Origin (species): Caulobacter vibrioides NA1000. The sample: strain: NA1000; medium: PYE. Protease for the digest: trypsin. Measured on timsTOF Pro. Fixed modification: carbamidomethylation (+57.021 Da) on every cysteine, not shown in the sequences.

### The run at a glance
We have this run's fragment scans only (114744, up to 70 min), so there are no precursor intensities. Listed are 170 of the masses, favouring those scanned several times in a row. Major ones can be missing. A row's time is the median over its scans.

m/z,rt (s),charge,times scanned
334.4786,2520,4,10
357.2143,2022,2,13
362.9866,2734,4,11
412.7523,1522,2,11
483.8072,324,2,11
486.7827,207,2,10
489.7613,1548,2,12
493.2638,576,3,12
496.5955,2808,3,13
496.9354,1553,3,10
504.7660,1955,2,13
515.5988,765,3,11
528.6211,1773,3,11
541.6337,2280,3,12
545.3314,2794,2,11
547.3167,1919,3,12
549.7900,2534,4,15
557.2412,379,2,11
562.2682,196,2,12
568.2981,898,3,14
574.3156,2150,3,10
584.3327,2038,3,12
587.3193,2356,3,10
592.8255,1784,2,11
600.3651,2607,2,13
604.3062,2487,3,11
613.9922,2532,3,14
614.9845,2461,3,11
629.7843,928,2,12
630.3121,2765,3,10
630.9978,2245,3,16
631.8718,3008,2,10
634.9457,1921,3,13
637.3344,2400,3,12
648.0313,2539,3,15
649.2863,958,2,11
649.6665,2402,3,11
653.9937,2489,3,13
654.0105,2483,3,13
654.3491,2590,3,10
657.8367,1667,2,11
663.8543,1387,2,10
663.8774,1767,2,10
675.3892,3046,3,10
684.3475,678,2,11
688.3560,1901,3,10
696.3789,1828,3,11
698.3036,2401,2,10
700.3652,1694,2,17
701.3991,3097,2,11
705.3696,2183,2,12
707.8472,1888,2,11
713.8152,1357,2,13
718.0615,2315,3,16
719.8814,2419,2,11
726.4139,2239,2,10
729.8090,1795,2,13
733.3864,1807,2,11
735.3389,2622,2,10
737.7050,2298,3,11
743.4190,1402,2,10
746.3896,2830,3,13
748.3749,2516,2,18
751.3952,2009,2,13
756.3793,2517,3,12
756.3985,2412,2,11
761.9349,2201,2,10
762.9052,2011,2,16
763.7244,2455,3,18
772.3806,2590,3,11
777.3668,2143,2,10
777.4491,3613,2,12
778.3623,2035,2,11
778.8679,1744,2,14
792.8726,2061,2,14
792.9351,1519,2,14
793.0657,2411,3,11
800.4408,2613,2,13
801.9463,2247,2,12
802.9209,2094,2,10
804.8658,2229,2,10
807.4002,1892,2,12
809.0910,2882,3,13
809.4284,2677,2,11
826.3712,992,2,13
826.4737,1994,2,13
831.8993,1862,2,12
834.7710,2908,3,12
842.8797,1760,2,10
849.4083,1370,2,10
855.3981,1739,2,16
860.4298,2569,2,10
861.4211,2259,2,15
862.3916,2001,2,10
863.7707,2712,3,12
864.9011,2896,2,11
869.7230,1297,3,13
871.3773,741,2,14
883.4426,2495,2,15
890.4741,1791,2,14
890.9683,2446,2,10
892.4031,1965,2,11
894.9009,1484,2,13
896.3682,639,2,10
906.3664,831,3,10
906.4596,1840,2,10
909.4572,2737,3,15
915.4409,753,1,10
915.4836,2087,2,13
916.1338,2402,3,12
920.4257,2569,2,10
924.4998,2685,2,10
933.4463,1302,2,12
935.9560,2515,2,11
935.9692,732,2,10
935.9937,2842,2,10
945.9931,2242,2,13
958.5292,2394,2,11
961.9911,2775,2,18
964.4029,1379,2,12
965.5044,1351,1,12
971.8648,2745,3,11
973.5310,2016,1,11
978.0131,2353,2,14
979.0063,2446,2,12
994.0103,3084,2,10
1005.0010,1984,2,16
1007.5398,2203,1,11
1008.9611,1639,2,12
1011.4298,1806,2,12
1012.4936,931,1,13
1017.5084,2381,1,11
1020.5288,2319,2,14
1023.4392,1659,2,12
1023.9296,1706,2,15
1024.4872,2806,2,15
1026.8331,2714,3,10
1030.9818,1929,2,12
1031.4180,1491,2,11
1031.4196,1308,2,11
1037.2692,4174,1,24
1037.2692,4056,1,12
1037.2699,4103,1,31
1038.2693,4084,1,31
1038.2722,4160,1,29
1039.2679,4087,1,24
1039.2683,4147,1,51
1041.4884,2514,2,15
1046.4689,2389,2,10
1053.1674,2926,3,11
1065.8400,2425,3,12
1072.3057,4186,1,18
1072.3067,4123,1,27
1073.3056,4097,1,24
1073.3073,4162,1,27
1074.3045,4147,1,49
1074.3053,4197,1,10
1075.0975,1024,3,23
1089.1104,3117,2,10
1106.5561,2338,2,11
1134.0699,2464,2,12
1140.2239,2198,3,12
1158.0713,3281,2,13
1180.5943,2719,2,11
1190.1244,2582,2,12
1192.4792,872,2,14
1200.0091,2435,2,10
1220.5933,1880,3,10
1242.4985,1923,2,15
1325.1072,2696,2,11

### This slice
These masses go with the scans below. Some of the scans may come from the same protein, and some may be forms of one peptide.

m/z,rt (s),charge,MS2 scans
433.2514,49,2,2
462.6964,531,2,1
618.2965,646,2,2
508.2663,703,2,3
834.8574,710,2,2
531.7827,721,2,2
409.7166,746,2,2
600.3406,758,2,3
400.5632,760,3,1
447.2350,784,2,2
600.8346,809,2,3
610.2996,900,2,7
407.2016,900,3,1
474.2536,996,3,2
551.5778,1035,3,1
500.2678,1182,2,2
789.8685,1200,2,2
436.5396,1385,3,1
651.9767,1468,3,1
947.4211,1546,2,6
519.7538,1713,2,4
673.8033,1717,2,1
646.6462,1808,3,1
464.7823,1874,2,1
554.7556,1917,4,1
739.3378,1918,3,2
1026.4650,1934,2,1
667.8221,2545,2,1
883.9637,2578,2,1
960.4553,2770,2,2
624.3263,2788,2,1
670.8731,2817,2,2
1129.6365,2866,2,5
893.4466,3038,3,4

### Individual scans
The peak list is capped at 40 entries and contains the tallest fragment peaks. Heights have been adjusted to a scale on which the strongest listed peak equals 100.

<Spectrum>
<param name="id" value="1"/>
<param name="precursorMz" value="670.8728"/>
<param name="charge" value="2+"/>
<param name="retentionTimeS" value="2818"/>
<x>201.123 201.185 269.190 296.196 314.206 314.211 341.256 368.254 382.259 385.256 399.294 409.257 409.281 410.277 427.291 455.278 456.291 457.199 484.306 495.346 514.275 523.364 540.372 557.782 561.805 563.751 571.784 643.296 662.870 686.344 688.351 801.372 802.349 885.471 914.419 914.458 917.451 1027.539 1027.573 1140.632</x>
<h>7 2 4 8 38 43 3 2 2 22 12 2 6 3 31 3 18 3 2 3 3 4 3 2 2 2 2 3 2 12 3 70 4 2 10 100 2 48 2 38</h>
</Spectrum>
Interpreted peaks: 201.123 -> b2, 296.196 -> b3-H2O, 314.206 -> b3, 385.256 -> y3, 399.294 -> a4, 409.281 -> b4-H2O, 427.291 -> b4, 456.291 -> y4, 514.275 -> y9 2+, 540.372 -> b5, 561.805 -> y10-H2O 2+, 686.344 -> y6, 801.372 -> y7, 914.458 -> y8, 1027.539 -> y9, 1140.632 -> y10
Rank 1: SLLLLDDDAPLR (firm)
Protein: Two-component receiver protein SpdR (spdR, A0A0H3C6B9)

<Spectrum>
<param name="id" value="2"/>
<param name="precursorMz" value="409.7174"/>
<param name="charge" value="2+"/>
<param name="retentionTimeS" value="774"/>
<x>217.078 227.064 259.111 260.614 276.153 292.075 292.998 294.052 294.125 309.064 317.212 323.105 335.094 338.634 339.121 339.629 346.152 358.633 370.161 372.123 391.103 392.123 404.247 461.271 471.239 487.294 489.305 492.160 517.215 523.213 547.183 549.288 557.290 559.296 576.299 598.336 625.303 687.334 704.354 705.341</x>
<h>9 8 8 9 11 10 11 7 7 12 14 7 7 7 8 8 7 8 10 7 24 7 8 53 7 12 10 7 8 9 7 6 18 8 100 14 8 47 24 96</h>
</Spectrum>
Interpreted peaks: 404.247 -> y4, 461.271 -> y5, 576.299 -> y6, 687.334 -> y7-H2O, 705.341 -> y7
Rank 1: LEDGSGLK (firm)
Protein: Two-component receiver protein SpdR (spdR, A0A0H3C6B9)

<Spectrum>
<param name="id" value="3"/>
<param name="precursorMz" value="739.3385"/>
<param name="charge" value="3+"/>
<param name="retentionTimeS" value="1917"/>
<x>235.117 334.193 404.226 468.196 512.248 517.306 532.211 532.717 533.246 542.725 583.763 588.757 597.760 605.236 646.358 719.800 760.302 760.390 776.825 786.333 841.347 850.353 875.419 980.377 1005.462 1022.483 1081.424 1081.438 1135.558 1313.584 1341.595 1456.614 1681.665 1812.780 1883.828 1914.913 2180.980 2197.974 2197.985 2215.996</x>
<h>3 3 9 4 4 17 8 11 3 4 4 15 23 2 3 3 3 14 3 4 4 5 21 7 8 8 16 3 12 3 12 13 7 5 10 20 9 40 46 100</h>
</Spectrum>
Interpreted peaks: 235.117 -> PH internal, 404.226 -> y4, 517.306 -> y5, 532.211 -> b10-H2O 2+, 532.717 -> b10-H2O 2+ iso1, 588.757 -> b11-H2O 2+, 597.760 -> b11 2+, 605.236 -> b6-H2O, 646.358 -> y6, 719.800 -> b13-H2O 2+, 760.302 -> b7, 760.390 -> y7, 776.825 -> b14-H2O 2+, 841.347 -> b15-H2O 2+, 850.353 -> b15 2+, 875.419 -> y8, 980.377 -> b9, 1005.462 -> y9-NH3, 1022.483 -> y9, 1081.438 -> b10, 1135.558 -> y10, 1313.584 -> a12, 1341.595 -> b12, 1456.614 -> b13, 1681.665 -> b15-H2O, 1812.780 -> b16, 1883.828 -> b17, 1914.913 -> y17, 2215.996 -> precursor
Rank 1: EGDPHSHGYTLFDNEIAASR (firm)
Protein: Transketolase (CCNA_03735, A0A0H3CFS6)

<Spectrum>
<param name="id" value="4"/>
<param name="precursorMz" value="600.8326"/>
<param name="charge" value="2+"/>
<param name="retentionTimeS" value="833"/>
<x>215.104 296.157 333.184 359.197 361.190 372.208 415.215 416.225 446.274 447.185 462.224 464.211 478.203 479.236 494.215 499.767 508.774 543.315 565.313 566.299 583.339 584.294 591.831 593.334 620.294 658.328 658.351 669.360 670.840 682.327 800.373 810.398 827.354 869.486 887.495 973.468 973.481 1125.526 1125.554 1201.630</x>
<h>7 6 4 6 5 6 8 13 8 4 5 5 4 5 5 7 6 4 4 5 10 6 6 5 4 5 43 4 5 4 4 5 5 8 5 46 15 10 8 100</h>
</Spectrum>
Interpreted peaks: 296.157 -> b3-H2O, 415.215 -> b4, 462.224 -> y4, 499.767 -> y9-H2O 2+, 508.774 -> y9 2+, 543.315 -> b5, 565.313 -> y10 2+, 591.831 -> precursor-H2O 2+, 658.351 -> y6, 869.486 -> y8-H2O, 887.495 -> y8
Rank 1: ALETKPVN[+0.9840]ATR (good)
Protein: Transketolase (CCNA_03735, A0A0H3CFS6)

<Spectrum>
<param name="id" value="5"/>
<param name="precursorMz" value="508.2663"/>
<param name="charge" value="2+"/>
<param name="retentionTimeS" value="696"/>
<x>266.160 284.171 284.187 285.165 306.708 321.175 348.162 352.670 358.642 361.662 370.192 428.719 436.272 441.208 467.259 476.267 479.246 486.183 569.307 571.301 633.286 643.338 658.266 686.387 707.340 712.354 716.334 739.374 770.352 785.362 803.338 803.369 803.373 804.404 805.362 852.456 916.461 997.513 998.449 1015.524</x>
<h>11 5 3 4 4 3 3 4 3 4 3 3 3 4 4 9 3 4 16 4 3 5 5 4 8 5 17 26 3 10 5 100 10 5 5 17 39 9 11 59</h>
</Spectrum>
Interpreted peaks: 266.160 -> y2-H2O, 284.171 -> y2, 476.267 -> precursor-CH4SO 2+, 569.307 -> y5, 633.286 -> b6, 716.334 -> y6, 739.374 -> y7-CH4SO, 785.362 -> y7-H2O, 803.373 -> y7, 852.456 -> y8-CH4SO, 916.461 -> y8, 1015.524 -> precursor
Rank 1: VLSM[+15.9949]DAVHK (firm)
Protein: Transketolase (CCNA_03735, A0A0H3CFS6)

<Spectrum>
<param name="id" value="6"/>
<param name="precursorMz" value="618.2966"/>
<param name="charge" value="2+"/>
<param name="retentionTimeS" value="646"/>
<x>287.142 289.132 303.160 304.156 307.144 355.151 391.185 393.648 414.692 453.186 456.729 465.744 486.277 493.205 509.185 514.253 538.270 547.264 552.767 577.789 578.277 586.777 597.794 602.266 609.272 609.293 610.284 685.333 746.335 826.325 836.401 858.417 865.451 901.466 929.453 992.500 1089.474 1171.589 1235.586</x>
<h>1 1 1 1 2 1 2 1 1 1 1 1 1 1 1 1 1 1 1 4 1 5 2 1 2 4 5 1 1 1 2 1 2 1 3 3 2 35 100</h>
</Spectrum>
Interpreted peaks: 289.132 -> y2-H2O, 307.144 -> y2, 609.293 -> precursor-H2O 2+, 836.401 -> y7, 858.417 -> b7, 865.451 -> b8-CH4SO, 929.453 -> b8, 992.500 -> y8, 1089.474 -> b9, 1235.586 -> precursor
Rank 1: QDRPTM[+15.9949]IACK (good)
Protein: Transketolase (CCNA_03735, A0A0H3CFS6)

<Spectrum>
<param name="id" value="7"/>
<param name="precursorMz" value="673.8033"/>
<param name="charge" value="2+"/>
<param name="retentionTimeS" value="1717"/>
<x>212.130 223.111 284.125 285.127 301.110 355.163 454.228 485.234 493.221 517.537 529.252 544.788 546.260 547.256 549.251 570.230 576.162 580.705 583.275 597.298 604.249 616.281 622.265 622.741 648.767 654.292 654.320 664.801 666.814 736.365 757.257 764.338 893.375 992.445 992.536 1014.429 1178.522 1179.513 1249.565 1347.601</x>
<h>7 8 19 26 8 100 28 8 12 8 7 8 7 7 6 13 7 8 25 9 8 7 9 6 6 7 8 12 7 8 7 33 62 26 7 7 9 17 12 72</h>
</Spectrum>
Interpreted peaks: 284.125 -> b3, 355.163 -> b4, 454.228 -> b5, 493.221 -> y3, 583.275 -> b6, 604.249 -> y4-H2O, 616.281 -> y11-H2O 2+, 622.265 -> y4, 654.320 -> b7, 664.801 -> precursor-H2O 2+, 764.338 -> y6, 893.375 -> y7, 992.445 -> y8, 1014.429 -> b10, 1178.522 -> y10, 1249.565 -> y11
Rank 1: PADAVEAAECWK (firm)
Protein: Transketolase (CCNA_03735, A0A0H3CFS6)

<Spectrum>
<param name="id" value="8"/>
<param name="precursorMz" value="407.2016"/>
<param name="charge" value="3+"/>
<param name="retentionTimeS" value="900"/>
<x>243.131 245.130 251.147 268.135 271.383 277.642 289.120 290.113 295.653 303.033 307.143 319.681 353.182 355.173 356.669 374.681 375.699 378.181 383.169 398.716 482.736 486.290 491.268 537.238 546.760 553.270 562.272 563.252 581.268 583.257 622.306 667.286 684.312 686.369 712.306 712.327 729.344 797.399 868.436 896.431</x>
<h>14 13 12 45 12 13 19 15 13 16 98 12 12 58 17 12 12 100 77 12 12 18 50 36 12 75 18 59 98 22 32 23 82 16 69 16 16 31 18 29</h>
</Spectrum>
Interpreted peaks: 245.130 -> MI internal, 290.113 -> y2-NH3, 307.143 -> y2, 353.182 -> y6-H2O 2+, 378.181 -> y3, 383.169 -> b3-NH3, 491.268 -> y4, 537.238 -> b9 2+, 581.268 -> b5-NH3, 622.306 -> y5, 712.306 -> b6-NH3, 729.344 -> b6, 896.431 -> b8-NH3
Rank 1: QDRPTMIACK (firm)
Protein: Transketolase (CCNA_03735, A0A0H3CFS6)

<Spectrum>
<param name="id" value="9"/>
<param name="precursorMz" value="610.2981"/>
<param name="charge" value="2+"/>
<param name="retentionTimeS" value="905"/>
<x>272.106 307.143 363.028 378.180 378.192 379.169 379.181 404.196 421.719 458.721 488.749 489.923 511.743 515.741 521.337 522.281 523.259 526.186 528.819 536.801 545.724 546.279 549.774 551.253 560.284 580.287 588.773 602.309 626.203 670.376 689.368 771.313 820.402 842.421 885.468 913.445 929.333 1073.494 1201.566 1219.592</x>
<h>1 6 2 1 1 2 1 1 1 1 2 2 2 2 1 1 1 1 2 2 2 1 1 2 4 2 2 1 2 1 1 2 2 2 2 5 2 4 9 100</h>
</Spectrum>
Against scan 6, this peptide measures about 16.00 Da lighter. Shared peaks include that scan's y2. Moved by the same mass: scan 6's b7 to 842.421, b8 to 913.445, b9 to 1073.494, y7 to 820.402.
Interpreted peaks: 307.143 -> y2, 378.180 -> y3, 421.719 -> b7 2+, 488.749 -> y8 2+, 546.279 -> y9 2+, 580.287 -> b5-H2O, 820.402 -> y7, 842.421 -> b7, 913.445 -> b8, 1073.494 -> b9, 1219.592 -> precursor
Rank 1: QDRPTMIACK (good)
Protein: Transketolase (CCNA_03735, A0A0H3CFS6)

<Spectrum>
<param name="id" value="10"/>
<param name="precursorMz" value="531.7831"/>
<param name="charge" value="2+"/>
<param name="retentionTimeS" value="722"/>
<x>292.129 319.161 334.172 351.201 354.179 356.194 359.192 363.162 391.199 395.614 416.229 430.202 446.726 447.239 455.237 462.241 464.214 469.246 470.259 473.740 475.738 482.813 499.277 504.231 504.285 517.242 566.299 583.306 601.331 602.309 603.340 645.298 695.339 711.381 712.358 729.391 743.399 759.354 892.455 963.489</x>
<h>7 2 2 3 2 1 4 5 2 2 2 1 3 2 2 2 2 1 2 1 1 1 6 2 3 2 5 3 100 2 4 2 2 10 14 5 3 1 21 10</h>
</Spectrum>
Interpreted peaks: 292.129 -> YQ internal, 334.172 -> b3, 354.179 -> QPQ internal, 356.194 -> y6-H2O 2+, 359.192 -> y3-NH3, 446.726 -> y7 2+, 462.241 -> b4, 473.740 -> y8-NH3 2+, 504.285 -> y4, 517.242 -> YQPQ internal, 601.331 -> y5, 711.381 -> y6-H2O, 712.358 -> y6-NH3, 729.391 -> y6, 892.455 -> y7, 963.489 -> y8
Rank 1: VAYQPQQTK (firm)
Protein: Cell cycle regulatory protein GcrA (gcrA, A0A0H3C9J4)

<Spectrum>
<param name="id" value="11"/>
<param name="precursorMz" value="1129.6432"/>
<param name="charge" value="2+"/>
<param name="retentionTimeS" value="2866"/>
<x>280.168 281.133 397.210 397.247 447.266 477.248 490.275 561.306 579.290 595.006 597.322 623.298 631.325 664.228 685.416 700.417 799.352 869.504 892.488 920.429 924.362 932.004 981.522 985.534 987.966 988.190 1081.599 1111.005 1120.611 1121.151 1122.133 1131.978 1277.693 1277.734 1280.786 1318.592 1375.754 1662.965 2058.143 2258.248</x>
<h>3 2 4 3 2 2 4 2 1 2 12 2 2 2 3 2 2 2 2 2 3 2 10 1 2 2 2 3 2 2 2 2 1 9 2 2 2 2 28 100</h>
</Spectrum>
Interpreted peaks: 280.168 -> b3-H2O, 397.210 -> PVEA internal, 397.247 -> b4, 490.275 -> y4, 597.322 -> b6, 700.417 -> y6, 981.522 -> b10, 1081.599 -> y11, 1120.611 -> precursor-H2O 2+, 1277.734 -> y13, 2058.143 -> y21, 2258.248 -> precursor
Rank 1: VTPVEAPTSVPVAAAPAPLPAFR (good)
Protein: Cell cycle regulatory protein GcrA (gcrA, A0A0H3C9J4)

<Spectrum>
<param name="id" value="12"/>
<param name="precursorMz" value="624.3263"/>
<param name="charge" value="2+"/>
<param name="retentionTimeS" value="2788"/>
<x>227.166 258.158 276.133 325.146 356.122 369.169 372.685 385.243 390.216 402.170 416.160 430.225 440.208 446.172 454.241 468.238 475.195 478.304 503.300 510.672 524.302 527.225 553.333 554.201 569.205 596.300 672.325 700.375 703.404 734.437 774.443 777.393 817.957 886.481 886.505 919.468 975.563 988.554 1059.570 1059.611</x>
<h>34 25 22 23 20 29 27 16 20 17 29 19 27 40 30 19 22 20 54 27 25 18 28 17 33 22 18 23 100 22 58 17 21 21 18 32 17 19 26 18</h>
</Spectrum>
Interpreted peaks: 385.243 -> ATVL internal, 390.216 -> y3, 503.300 -> y4, 527.225 -> b6-H2O, 703.404 -> y6, 774.443 -> y7, 988.554 -> y9, 1059.570 -> y10
Rank 1: GMADVATVLWGK (firm)
Protein: Transketolase (CCNA_03735, A0A0H3CFS6)

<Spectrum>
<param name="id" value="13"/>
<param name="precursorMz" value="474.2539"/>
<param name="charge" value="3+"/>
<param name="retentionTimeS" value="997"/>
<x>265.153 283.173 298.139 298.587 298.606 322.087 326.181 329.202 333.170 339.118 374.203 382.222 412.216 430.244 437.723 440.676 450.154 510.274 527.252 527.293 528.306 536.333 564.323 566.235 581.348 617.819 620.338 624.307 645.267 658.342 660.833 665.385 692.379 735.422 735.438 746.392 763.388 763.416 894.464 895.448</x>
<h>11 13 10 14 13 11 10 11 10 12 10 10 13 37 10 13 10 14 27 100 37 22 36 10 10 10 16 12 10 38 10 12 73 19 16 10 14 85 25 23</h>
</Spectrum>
Interpreted peaks: 326.181 -> y3-NH3, 382.222 -> b8 2+, 430.244 -> y4, 510.274 -> y5-NH3, 527.293 -> y5, 536.333 -> a6, 564.323 -> b6, 617.819 -> y12-H2O 2+, 658.342 -> y6, 692.379 -> b7, 746.392 -> b8-NH3, 763.416 -> b8, 894.464 -> b9
Rank 1: PARPAAQAMPSAPR (good)
Protein: Cell cycle regulatory protein GcrA (gcrA, A0A0H3C9J4)

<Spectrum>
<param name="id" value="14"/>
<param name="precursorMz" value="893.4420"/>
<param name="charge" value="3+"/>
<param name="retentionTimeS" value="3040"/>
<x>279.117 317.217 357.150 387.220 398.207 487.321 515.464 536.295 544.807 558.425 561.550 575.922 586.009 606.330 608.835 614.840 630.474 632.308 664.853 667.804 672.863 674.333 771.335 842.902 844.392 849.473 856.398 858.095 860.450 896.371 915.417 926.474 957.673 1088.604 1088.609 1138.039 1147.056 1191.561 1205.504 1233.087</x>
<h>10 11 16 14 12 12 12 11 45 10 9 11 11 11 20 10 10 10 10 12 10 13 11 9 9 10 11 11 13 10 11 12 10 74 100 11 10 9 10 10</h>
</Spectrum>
Interpreted peaks: 317.217 -> y3, 387.220 -> b4, 487.321 -> y5, 536.295 -> y11-NH3 2+, 544.807 -> y11 2+, 608.835 -> y12 2+, 672.863 -> y13 2+, 849.473 -> y8, 860.450 -> y16 2+, 1088.609 -> y11, 1138.039 -> y20-NH3 2+
Rank 1: VVSTPCWELFDQQPAAYQAAVIGK (good)
Protein: Transketolase (CCNA_03735, A0A0H3CFS6)

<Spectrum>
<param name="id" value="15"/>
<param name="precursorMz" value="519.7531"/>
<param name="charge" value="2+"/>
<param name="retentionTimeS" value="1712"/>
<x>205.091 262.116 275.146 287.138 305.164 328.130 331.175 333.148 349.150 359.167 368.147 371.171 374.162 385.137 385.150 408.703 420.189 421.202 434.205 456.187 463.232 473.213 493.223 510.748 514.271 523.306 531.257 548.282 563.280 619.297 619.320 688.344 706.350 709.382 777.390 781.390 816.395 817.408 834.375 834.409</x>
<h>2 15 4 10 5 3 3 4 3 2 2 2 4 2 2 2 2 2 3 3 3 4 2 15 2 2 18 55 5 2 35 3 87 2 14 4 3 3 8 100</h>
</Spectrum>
Interpreted peaks: 262.116 -> b3, 287.138 -> y2-NH3, 408.703 -> y8-H2O 2+, 420.189 -> b5, 434.205 -> y3-NH3, 473.213 -> b6-H2O, 510.748 -> precursor-H2O 2+, 531.257 -> y4-NH3, 548.282 -> y4, 619.320 -> y5, 688.344 -> y6-H2O, 706.350 -> y6, 777.390 -> y7, 816.395 -> y8-H2O, 834.409 -> y8
Rank 1: GFGASAPFER (firm)
Protein: Transketolase (CCNA_03735, A0A0H3CFS6)

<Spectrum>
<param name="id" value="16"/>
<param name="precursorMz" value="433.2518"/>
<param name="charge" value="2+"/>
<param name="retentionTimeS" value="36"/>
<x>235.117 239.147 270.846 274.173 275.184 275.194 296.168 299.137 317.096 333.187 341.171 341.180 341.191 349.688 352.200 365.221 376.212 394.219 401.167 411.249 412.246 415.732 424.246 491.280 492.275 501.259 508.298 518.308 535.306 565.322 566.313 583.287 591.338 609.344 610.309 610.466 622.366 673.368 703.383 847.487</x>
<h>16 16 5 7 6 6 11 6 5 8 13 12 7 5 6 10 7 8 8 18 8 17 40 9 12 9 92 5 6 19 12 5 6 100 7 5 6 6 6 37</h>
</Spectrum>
Interpreted peaks: 235.117 -> PH internal, 239.147 -> b2-H2O, 296.168 -> y5-H2O 2+, 341.180 -> b3-NH3, 394.219 -> y3-NH3, 411.249 -> y3, 424.246 -> precursor-H2O 2+, 491.280 -> y4-NH3, 508.298 -> y4, 591.338 -> y5-H2O, 609.344 -> y5, 673.368 -> b6-H2O
Rank 1: QKTPHVR (good)
Protein: Transketolase (CCNA_03735, A0A0H3CFS6)

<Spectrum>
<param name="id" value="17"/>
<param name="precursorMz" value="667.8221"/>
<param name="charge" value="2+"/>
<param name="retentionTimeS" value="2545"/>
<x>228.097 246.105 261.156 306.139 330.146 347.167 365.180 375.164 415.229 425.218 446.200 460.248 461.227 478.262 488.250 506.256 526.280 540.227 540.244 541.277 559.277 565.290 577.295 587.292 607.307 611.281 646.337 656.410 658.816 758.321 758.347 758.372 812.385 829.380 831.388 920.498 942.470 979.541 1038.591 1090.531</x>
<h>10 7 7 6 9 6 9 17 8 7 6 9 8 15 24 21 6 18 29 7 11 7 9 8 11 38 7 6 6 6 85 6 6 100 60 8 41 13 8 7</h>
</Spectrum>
Interpreted peaks: 228.097 -> b3-H2O, 246.105 -> b3, 375.164 -> b4-H2O, 425.218 -> y3, 488.250 -> b5-H2O, 506.256 -> b5, 540.244 -> y4, 559.277 -> b6-H2O, 577.295 -> b6, 587.292 -> y10-NH3 2+, 611.281 -> y5, 658.816 -> precursor-H2O 2+, 758.347 -> y6, 829.380 -> y7, 942.470 -> y8
Rank 1: SGTFLAFADYSR (firm)
Protein: Transketolase (CCNA_03735, A0A0H3CFS6)

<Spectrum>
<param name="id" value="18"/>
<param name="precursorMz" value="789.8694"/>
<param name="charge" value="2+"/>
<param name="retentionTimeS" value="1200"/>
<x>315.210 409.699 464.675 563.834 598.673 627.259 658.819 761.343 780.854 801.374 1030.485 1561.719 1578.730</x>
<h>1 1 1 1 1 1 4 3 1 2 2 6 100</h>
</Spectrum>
Interpreted peaks: 409.699 -> y6 2+, 658.819 -> y11 2+, 761.343 -> b7, 780.854 -> precursor-H2O 2+, 801.374 -> y6-NH3, 1030.485 -> y8, 1578.730 -> precursor
Rank 1: FDASKPDWADRDR (good)
Protein: Transketolase (CCNA_03735, A0A0H3CFS6)

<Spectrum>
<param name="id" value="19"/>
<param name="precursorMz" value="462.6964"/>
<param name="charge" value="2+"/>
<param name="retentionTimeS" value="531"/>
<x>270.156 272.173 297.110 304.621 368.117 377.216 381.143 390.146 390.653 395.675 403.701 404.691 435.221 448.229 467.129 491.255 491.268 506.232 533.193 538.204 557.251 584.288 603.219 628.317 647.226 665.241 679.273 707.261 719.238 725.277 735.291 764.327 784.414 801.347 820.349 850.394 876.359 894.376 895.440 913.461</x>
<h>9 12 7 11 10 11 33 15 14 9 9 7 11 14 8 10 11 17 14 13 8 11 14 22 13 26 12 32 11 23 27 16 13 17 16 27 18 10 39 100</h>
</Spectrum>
Interpreted peaks: 603.219 -> b5-H2O
Rank 1: MSWTDER (tentative)
Protein: Cell cycle regulatory protein GcrA (gcrA, A0A0H3C9J4), if the peptide is right
Likely co-fragmented peptide: DIEDERHNTTR [z=3] - 377.216 -> y3, 491.255 -> y4, 628.317 -> y5, 784.414 -> y6, 913.461 -> y7

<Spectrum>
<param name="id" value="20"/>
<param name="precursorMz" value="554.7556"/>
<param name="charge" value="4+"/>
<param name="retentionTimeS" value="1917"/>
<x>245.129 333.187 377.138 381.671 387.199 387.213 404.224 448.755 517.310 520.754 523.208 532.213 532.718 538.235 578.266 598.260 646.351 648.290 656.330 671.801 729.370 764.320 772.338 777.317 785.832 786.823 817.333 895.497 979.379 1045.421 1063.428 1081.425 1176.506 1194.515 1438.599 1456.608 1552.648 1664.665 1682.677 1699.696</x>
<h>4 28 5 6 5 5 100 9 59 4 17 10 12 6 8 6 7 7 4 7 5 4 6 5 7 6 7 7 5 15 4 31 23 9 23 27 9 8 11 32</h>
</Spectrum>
Same neutral mass as scan 3, in a different charge state and at about the same time. Recurring here: that scan's b10, b13, y4, y5 and y6.
Interpreted peaks: 333.187 -> y3, 387.199 -> y4-NH3, 404.224 -> y4, 517.310 -> y5, 532.213 -> b10-H2O 2+, 532.718 -> b10-H2O 2+ iso1, 646.351 -> y6, 777.317 -> b14-NH3 2+, 785.832 -> b14 2+, 1063.428 -> b10-H2O, 1081.425 -> b10, 1176.506 -> b11-H2O, 1194.515 -> b11, 1438.599 -> b13-H2O, 1456.608 -> b13, 1552.648 -> b14-H2O, 1682.677 -> b15-NH3, 1699.696 -> b15
Rank 1: EGDPHSHGYTLFDNEIAASR (good)
Protein: Transketolase (CCNA_03735, A0A0H3CFS6)

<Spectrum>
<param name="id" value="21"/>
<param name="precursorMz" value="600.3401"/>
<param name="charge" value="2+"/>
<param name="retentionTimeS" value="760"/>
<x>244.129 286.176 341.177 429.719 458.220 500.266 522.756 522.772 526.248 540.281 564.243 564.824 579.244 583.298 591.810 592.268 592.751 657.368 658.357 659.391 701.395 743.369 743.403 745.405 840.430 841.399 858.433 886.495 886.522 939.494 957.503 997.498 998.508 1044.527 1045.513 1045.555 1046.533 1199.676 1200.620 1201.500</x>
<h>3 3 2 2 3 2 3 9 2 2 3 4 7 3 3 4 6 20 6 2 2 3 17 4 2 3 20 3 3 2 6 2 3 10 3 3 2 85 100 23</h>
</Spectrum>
Against scan 4, this peptide measures about 0.98 Da lighter. Moved by the same mass, divided by the ion's charge: that scan's y6 to 657.368, y8 to 886.522, y10 2+ to 564.824.
Interpreted peaks: 286.176 -> a3, 564.824 -> y10 2+, 657.368 -> y6, 886.522 -> y8, 998.508 -> y9-NH3, 1199.676 -> precursor
Rank 1: ALETKPVNATR (good)
Protein: Transketolase (CCNA_03735, A0A0H3CFS6)
Likely co-fragmented peptide: GVSVDPNKAEGK [z=2] - 244.129 -> b3, 743.403 -> y7, 858.433 -> y8, 957.503 -> y9, 997.498 -> b10, 1044.527 -> y10

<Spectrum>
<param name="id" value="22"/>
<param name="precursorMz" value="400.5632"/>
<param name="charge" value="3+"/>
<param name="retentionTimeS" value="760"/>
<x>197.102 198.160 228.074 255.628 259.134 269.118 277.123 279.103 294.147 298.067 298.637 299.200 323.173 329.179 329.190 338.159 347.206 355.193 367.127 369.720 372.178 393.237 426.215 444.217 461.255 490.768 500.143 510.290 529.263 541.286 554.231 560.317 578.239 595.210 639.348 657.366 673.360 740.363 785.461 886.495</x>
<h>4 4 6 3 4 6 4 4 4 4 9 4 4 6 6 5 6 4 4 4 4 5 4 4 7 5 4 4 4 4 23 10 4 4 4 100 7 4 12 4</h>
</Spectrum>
Interpreted peaks: 329.190 -> y6 2+, 347.206 -> y3, 393.237 -> y7 2+, 444.217 -> y4-NH3, 461.255 -> y4, 560.317 -> y5, 639.348 -> y6-H2O, 657.366 -> y6, 785.461 -> y7, 886.495 -> y8
Rank 1: ALETKPVNATR (firm)
Protein: Transketolase (CCNA_03735, A0A0H3CFS6)

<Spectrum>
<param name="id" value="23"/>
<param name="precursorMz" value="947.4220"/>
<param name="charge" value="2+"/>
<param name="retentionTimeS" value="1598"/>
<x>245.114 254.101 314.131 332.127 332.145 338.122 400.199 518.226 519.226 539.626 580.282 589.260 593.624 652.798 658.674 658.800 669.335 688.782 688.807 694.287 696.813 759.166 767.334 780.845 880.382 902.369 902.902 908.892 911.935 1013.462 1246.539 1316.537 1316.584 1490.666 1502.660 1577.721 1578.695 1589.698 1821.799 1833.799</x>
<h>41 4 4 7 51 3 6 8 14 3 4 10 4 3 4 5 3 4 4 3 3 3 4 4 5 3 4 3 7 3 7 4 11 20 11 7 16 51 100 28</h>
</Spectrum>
Interpreted peaks: no assignments
Rank 1: unassigned

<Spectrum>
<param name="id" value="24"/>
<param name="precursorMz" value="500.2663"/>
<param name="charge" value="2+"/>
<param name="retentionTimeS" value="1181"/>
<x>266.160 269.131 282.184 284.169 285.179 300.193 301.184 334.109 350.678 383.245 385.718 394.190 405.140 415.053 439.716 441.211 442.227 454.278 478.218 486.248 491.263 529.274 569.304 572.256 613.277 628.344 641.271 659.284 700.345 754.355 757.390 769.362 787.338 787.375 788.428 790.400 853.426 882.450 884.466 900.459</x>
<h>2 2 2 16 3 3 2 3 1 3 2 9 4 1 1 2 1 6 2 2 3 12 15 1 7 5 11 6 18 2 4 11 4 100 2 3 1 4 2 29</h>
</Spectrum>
Relative to scan 5, this peptide measures about 16.00 Da lighter. The peaks in common include scan 5's y2 and y5. Moved by the same mass: scan 5's y6 to 700.345, y7 to 787.375, y8 to 900.459.
Interpreted peaks: 266.160 -> y2-H2O, 282.184 -> b3-H2O, 284.169 -> y2, 300.193 -> b3, 334.109 -> SMD internal, 350.678 -> y6 2+, 383.245 -> y3, 394.190 -> y7 2+, 442.227 -> y8-NH3 2+, 454.278 -> y4, 491.263 -> precursor-H2O 2+, 569.304 -> y5, 700.345 -> y6, 769.362 -> y7-H2O, 787.375 -> y7, 853.426 -> b8, 882.450 -> y8-H2O, 900.459 -> y8
Rank 1: VLSMDAVHK (firm)
Protein: Transketolase (CCNA_03735, A0A0H3CFS6)

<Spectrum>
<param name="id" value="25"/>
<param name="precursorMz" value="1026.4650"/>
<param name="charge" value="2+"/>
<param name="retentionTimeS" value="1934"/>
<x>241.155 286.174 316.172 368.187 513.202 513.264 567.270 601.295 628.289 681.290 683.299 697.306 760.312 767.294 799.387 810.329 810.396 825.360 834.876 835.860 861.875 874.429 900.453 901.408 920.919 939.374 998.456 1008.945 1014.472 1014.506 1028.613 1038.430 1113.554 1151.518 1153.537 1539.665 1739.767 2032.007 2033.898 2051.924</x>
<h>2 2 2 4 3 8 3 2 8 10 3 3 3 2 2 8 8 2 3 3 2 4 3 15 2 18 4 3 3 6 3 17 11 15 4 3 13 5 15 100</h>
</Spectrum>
Interpreted peaks: no assignments
Rank 1: no peptide assigned

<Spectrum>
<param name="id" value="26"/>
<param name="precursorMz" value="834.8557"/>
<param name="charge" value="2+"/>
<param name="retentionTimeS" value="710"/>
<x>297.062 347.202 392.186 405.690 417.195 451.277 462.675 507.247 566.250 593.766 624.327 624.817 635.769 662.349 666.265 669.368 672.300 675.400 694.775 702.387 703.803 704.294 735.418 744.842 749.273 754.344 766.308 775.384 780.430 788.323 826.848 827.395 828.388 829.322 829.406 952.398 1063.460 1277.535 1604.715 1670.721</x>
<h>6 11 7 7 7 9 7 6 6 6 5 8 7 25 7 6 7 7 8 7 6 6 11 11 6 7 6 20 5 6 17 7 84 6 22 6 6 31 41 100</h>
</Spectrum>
Interpreted peaks: 347.202 -> y3, 392.186 -> b3, 662.349 -> y6, 694.775 -> y12-H2O 2+, 703.803 -> y12 2+, 1277.535 -> y11
Rank 1: VYEM[+15.9949]CGHNVSETAR (good)
Protein: Two-component receiver protein SpdR (spdR, A0A0H3C6B9)

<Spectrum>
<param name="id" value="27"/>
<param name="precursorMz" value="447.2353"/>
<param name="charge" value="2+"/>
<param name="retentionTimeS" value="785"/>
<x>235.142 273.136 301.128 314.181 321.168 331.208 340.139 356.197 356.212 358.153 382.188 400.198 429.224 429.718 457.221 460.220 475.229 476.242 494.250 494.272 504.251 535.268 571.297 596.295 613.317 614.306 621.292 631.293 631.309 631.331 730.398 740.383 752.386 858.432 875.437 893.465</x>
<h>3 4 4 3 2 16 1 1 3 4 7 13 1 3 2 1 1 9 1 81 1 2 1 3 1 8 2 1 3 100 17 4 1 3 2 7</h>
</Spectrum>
Interpreted peaks: 235.142 -> a2, 273.136 -> HY-CO internal, 301.128 -> HY internal, 314.181 -> y3-NH3, 331.208 -> y3, 358.153 -> HYG internal, 382.188 -> b3-H2O, 400.198 -> b3, 457.221 -> VHYG internal, 494.272 -> y4, 614.306 -> y5-NH3, 631.331 -> y5, 730.398 -> y6, 893.465 -> precursor
Rank 1: YVHYGVR (firm)
Protein: Transketolase (CCNA_03735, A0A0H3CFS6)

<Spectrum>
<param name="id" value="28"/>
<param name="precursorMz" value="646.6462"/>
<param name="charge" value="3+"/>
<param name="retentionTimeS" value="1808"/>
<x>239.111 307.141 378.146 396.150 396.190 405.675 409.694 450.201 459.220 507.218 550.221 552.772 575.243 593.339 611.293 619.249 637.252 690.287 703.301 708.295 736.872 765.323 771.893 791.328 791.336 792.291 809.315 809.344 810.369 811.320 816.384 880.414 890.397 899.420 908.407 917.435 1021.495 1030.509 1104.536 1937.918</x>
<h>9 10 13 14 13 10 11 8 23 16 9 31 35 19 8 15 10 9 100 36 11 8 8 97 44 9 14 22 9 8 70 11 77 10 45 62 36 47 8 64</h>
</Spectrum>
Interpreted peaks: 239.111 -> a2, 307.141 -> y2, 378.146 -> b3-H2O, 396.150 -> b3, 459.220 -> y8 2+, 550.221 -> b5, 552.772 -> b11-H2O 2+, 575.243 -> y4, 619.249 -> b6-H2O, 637.252 -> b6, 690.287 -> b7-H2O, 703.301 -> y6, 708.295 -> b7, 771.893 -> y15 2+, 791.336 -> b8-H2O, 809.344 -> b8, 816.384 -> y7, 880.414 -> a9, 890.397 -> b9-H2O, 899.420 -> y8-H2O, 908.407 -> b9, 917.435 -> y8, 1021.495 -> b10, 1030.509 -> y9, 1104.536 -> b11-H2O, 1937.918 -> precursor
Rank 1: HEEPGSATVLTLGAHMCK (firm)
Protein: Cell cycle regulatory protein GcrA (gcrA, A0A0H3C9J4)

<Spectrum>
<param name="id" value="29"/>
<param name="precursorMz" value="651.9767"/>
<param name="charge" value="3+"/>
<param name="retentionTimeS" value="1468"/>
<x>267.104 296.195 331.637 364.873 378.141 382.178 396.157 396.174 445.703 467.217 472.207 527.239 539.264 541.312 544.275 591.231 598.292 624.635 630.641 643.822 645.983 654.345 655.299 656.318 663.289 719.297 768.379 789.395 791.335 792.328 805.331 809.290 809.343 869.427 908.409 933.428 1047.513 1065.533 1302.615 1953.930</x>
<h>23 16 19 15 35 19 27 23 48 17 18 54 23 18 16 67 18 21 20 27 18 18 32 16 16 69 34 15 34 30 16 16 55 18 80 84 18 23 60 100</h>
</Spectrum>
Compared with scan 28, this peptide measures about 15.99 Da heavier. Shared peaks include that scan's b8 and b9. Shifted by that mass, divided by the ion's charge: scan 28's y4 to 591.231, y6 to 719.297, y8 to 933.428, y8 2+ to 467.217.
Interpreted peaks: 267.104 -> b2, 331.637 -> y5 2+, 378.141 -> b3-H2O, 396.174 -> b8-H2O 2+, 445.703 -> b9-H2O 2+, 467.217 -> y8 2+, 527.239 -> y4-CH4SO, 591.231 -> y4, 630.641 -> precursor-CH4SO 3+, 655.299 -> y6-CH4SO, 719.297 -> y6, 768.379 -> y7-CH4SO, 791.335 -> b8-H2O, 809.343 -> b8, 869.427 -> y8-CH4SO, 908.409 -> b9, 933.428 -> y8
Rank 1: HEEPGSATVLTLGAHM[+15.9949]CK (good)
Protein: Cell cycle regulatory protein GcrA (gcrA, A0A0H3C9J4)

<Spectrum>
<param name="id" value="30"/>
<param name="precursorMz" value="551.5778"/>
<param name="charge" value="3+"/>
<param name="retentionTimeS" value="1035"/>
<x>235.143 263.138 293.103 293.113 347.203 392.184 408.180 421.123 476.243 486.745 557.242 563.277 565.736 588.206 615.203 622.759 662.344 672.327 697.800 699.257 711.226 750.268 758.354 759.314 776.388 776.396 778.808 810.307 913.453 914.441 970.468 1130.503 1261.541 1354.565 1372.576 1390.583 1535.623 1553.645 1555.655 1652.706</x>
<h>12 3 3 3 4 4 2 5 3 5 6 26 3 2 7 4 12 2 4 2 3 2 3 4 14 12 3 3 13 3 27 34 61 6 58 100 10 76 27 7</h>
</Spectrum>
Relative to scan 26, this peptide measures about 15.99 Da lighter. Shared peaks include that scan's b3, y3 and y6. Shifted by that mass: that scan's y11 to 1261.541.
Interpreted peaks: 235.143 -> a2, 263.138 -> b2, 293.113 -> YE internal, 347.203 -> y3, 392.184 -> b3, 421.123 -> EMC internal, 476.243 -> y4, 557.242 -> y10-NH3 2+, 563.277 -> y5, 622.759 -> y11-NH3 2+, 662.344 -> y6, 776.388 -> y7, 913.453 -> y8, 970.468 -> y9, 1130.503 -> y10, 1261.541 -> y11, 1372.576 -> y12-H2O, 1390.583 -> y12, 1535.623 -> y13-H2O, 1553.645 -> y13, 1652.706 -> precursor
Rank 1: VYEMCGHNVSETAR (firm)
Protein: Two-component receiver protein SpdR (spdR, A0A0H3C6B9)

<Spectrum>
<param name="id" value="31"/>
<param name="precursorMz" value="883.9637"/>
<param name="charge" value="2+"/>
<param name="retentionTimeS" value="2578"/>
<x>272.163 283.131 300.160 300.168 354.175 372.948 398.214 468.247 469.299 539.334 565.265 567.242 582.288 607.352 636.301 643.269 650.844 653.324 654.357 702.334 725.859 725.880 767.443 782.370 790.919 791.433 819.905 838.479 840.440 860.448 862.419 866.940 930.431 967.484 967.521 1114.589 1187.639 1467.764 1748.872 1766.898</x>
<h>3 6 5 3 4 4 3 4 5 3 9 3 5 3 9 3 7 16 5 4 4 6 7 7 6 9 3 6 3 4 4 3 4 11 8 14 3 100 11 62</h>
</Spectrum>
Interpreted peaks: 272.163 -> a3, 300.160 -> b3, 354.175 -> PANA internal, 468.247 -> b5, 539.334 -> y5, 565.265 -> b6-NH3, 582.288 -> b6, 636.301 -> b7-NH3, 653.324 -> b7, 654.357 -> y6, 725.880 -> y14-NH3 2+, 767.443 -> y7, 790.919 -> y15 2+, 838.479 -> y8, 967.521 -> y9, 1114.589 -> y10, 1467.764 -> y14, 1766.898 -> precursor
Rank 1: GELPANAFEALDAHIAK (good)
Protein: Transketolase (CCNA_03735, A0A0H3CFS6)

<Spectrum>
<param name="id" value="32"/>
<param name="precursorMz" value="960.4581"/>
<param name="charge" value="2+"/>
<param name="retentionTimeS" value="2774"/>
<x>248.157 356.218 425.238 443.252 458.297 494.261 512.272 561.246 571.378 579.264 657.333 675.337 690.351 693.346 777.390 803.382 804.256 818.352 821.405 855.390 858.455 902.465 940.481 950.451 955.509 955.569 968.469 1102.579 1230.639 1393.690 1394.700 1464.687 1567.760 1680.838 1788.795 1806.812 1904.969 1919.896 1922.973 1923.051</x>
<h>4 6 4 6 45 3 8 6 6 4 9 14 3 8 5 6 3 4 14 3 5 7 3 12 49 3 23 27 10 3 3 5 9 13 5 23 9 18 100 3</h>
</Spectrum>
Interpreted peaks: 494.261 -> y9-H2O 2+, 561.246 -> b5, 818.352 -> b8, 858.455 -> y8, 1102.579 -> y10
Rank 1: VAM[+15.9949]GWDAAPFTVPDDIAK (tentative)
Protein: Transketolase (CCNA_03735, A0A0H3CFS6), if the peptide is right

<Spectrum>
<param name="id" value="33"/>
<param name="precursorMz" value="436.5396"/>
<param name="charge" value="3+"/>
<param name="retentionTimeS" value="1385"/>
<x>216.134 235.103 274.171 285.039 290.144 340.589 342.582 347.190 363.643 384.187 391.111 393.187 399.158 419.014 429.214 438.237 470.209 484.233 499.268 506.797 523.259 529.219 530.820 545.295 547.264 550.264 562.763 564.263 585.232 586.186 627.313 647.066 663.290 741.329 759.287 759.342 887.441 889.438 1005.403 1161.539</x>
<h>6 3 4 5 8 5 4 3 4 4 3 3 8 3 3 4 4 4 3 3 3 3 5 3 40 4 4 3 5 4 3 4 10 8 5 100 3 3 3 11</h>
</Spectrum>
Interpreted peaks: 216.134 -> SK internal, 290.144 -> y2, 470.209 -> PDWA internal, 523.259 -> y9 2+, 547.264 -> y4, 585.232 -> PDWAD internal, 741.329 -> y6-H2O, 759.342 -> y6, 887.441 -> y7
Rank 1: FDASKPDWADR (firm)
Protein: Transketolase (CCNA_03735, A0A0H3CFS6)

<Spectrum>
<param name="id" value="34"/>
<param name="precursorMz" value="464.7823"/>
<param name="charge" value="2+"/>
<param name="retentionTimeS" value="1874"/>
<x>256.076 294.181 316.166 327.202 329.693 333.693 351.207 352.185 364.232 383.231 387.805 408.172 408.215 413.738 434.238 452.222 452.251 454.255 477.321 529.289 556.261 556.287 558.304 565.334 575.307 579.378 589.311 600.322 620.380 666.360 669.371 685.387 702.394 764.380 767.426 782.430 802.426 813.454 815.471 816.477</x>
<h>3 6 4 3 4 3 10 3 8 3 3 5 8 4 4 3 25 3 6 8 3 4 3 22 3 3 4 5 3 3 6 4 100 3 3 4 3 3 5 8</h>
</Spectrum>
Interpreted peaks: 294.181 -> y2, 351.207 -> y3, 364.232 -> b3, 434.238 -> y4-H2O, 452.251 -> y4, 477.321 -> b4, 565.334 -> y5, 702.394 -> y6, 815.471 -> y7
Rank 1: LLHLTGFK (firm)
Protein: Transketolase (CCNA_03735, A0A0H3CFS6)

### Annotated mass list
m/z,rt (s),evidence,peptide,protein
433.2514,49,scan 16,QKTPHVR,Transketolase (A0A0H3CFS6)
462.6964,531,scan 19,MSWTDER (only a guess),"gcrA, if the peptide is right"
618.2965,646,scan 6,QDRPTM[+15.9949]IACK,Transketolase (A0A0H3CFS6)
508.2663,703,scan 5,VLSM[+15.9949]DAVHK,Transketolase (A0A0H3CFS6)
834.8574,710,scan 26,VYEM[+15.9949]CGHNVSETAR,spdR
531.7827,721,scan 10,VAYQPQQTK,gcrA
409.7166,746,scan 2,LEDGSGLK,spdR
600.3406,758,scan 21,ALETKPVNATR,Transketolase (A0A0H3CFS6)
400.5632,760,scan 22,ALETKPVNATR,Transketolase (A0A0H3CFS6)
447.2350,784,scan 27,YVHYGVR,Transketolase (A0A0H3CFS6)
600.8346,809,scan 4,ALETKPVN[+0.9840]ATR,Transketolase (A0A0H3CFS6)
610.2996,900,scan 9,QDRPTMIACK,Transketolase (A0A0H3CFS6)
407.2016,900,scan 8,QDRPTMIACK,Transketolase (A0A0H3CFS6)
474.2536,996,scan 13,PARPAAQAMPSAPR,gcrA
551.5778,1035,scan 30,VYEMCGHNVSETAR,spdR
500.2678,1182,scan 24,VLSMDAVHK,Transketolase (A0A0H3CFS6)
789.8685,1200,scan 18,FDASKPDWADRDR,Transketolase (A0A0H3CFS6)
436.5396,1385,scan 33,FDASKPDWADR,Transketolase (A0A0H3CFS6)
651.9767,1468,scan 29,HEEPGSATVLTLGAHM[+15.9949]CK,gcrA
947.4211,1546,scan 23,no label,-
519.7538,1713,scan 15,GFGASAPFER,Transketolase (A0A0H3CFS6)
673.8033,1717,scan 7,PADAVEAAECWK,Transketolase (A0A0H3CFS6)
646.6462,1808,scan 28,HEEPGSATVLTLGAHMCK,gcrA
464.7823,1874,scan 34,LLHLTGFK,Transketolase (A0A0H3CFS6)
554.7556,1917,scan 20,EGDPHSHGYTLFDNEIAASR,Transketolase (A0A0H3CFS6)
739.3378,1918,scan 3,EGDPHSHGYTLFDNEIAASR,Transketolase (A0A0H3CFS6)
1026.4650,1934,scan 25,no label,-
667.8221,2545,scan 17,SGTFLAFADYSR,Transketolase (A0A0H3CFS6)
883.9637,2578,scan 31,GELPANAFEALDAHIAK,Transketolase (A0A0H3CFS6)
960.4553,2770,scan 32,VAM[+15.9949]GWDAAPFTVPDDIAK (uncertain),"Transketolase (A0A0H3CFS6), if the peptide is right"
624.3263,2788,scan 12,GMADVATVLWGK,Transketolase (A0A0H3CFS6)
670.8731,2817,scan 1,SLLLLDDDAPLR,spdR
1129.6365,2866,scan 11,VTPVEAPTSVPVAAAPAPLPAFR,gcrA
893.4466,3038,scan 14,VVSTPCWELFDQQPAAYQAAVIGK,Transketolase (A0A0H3CFS6)

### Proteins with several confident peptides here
- Scans 1, 2, 26 and 30: 3 peptides of Two-component receiver protein SpdR (spdR, A0A0H3C6B9). These scans cover residues 15-26, 67-74 and 153-166 of its 185 residues.
- Scans 3, 4, 5, 6, 7, 8, 9, 12, 14, 15, 16, 17, 18, 20, 21, 22, 24, 27, 31, 33 and 34: 15 peptides of Transketolase (CCNA_03735, A0A0H3CFS6). These scans cover residues 14-22, 33-44, 48-60, 75-82, 232-241, 252-271, 324-351, 398-404, 425-436, 487-498, 515-521, 573-596 and 626-635 of its 653 residues. Scan 32 may belong here too.
- Scans 10, 11, 13, 28 and 29: 4 peptides of Cell cycle regulatory protein GcrA (gcrA, A0A0H3C9J4). These scans cover residues 64-77, 79-119 and 149-157 of its 173 residues. Scan 19 may belong here too.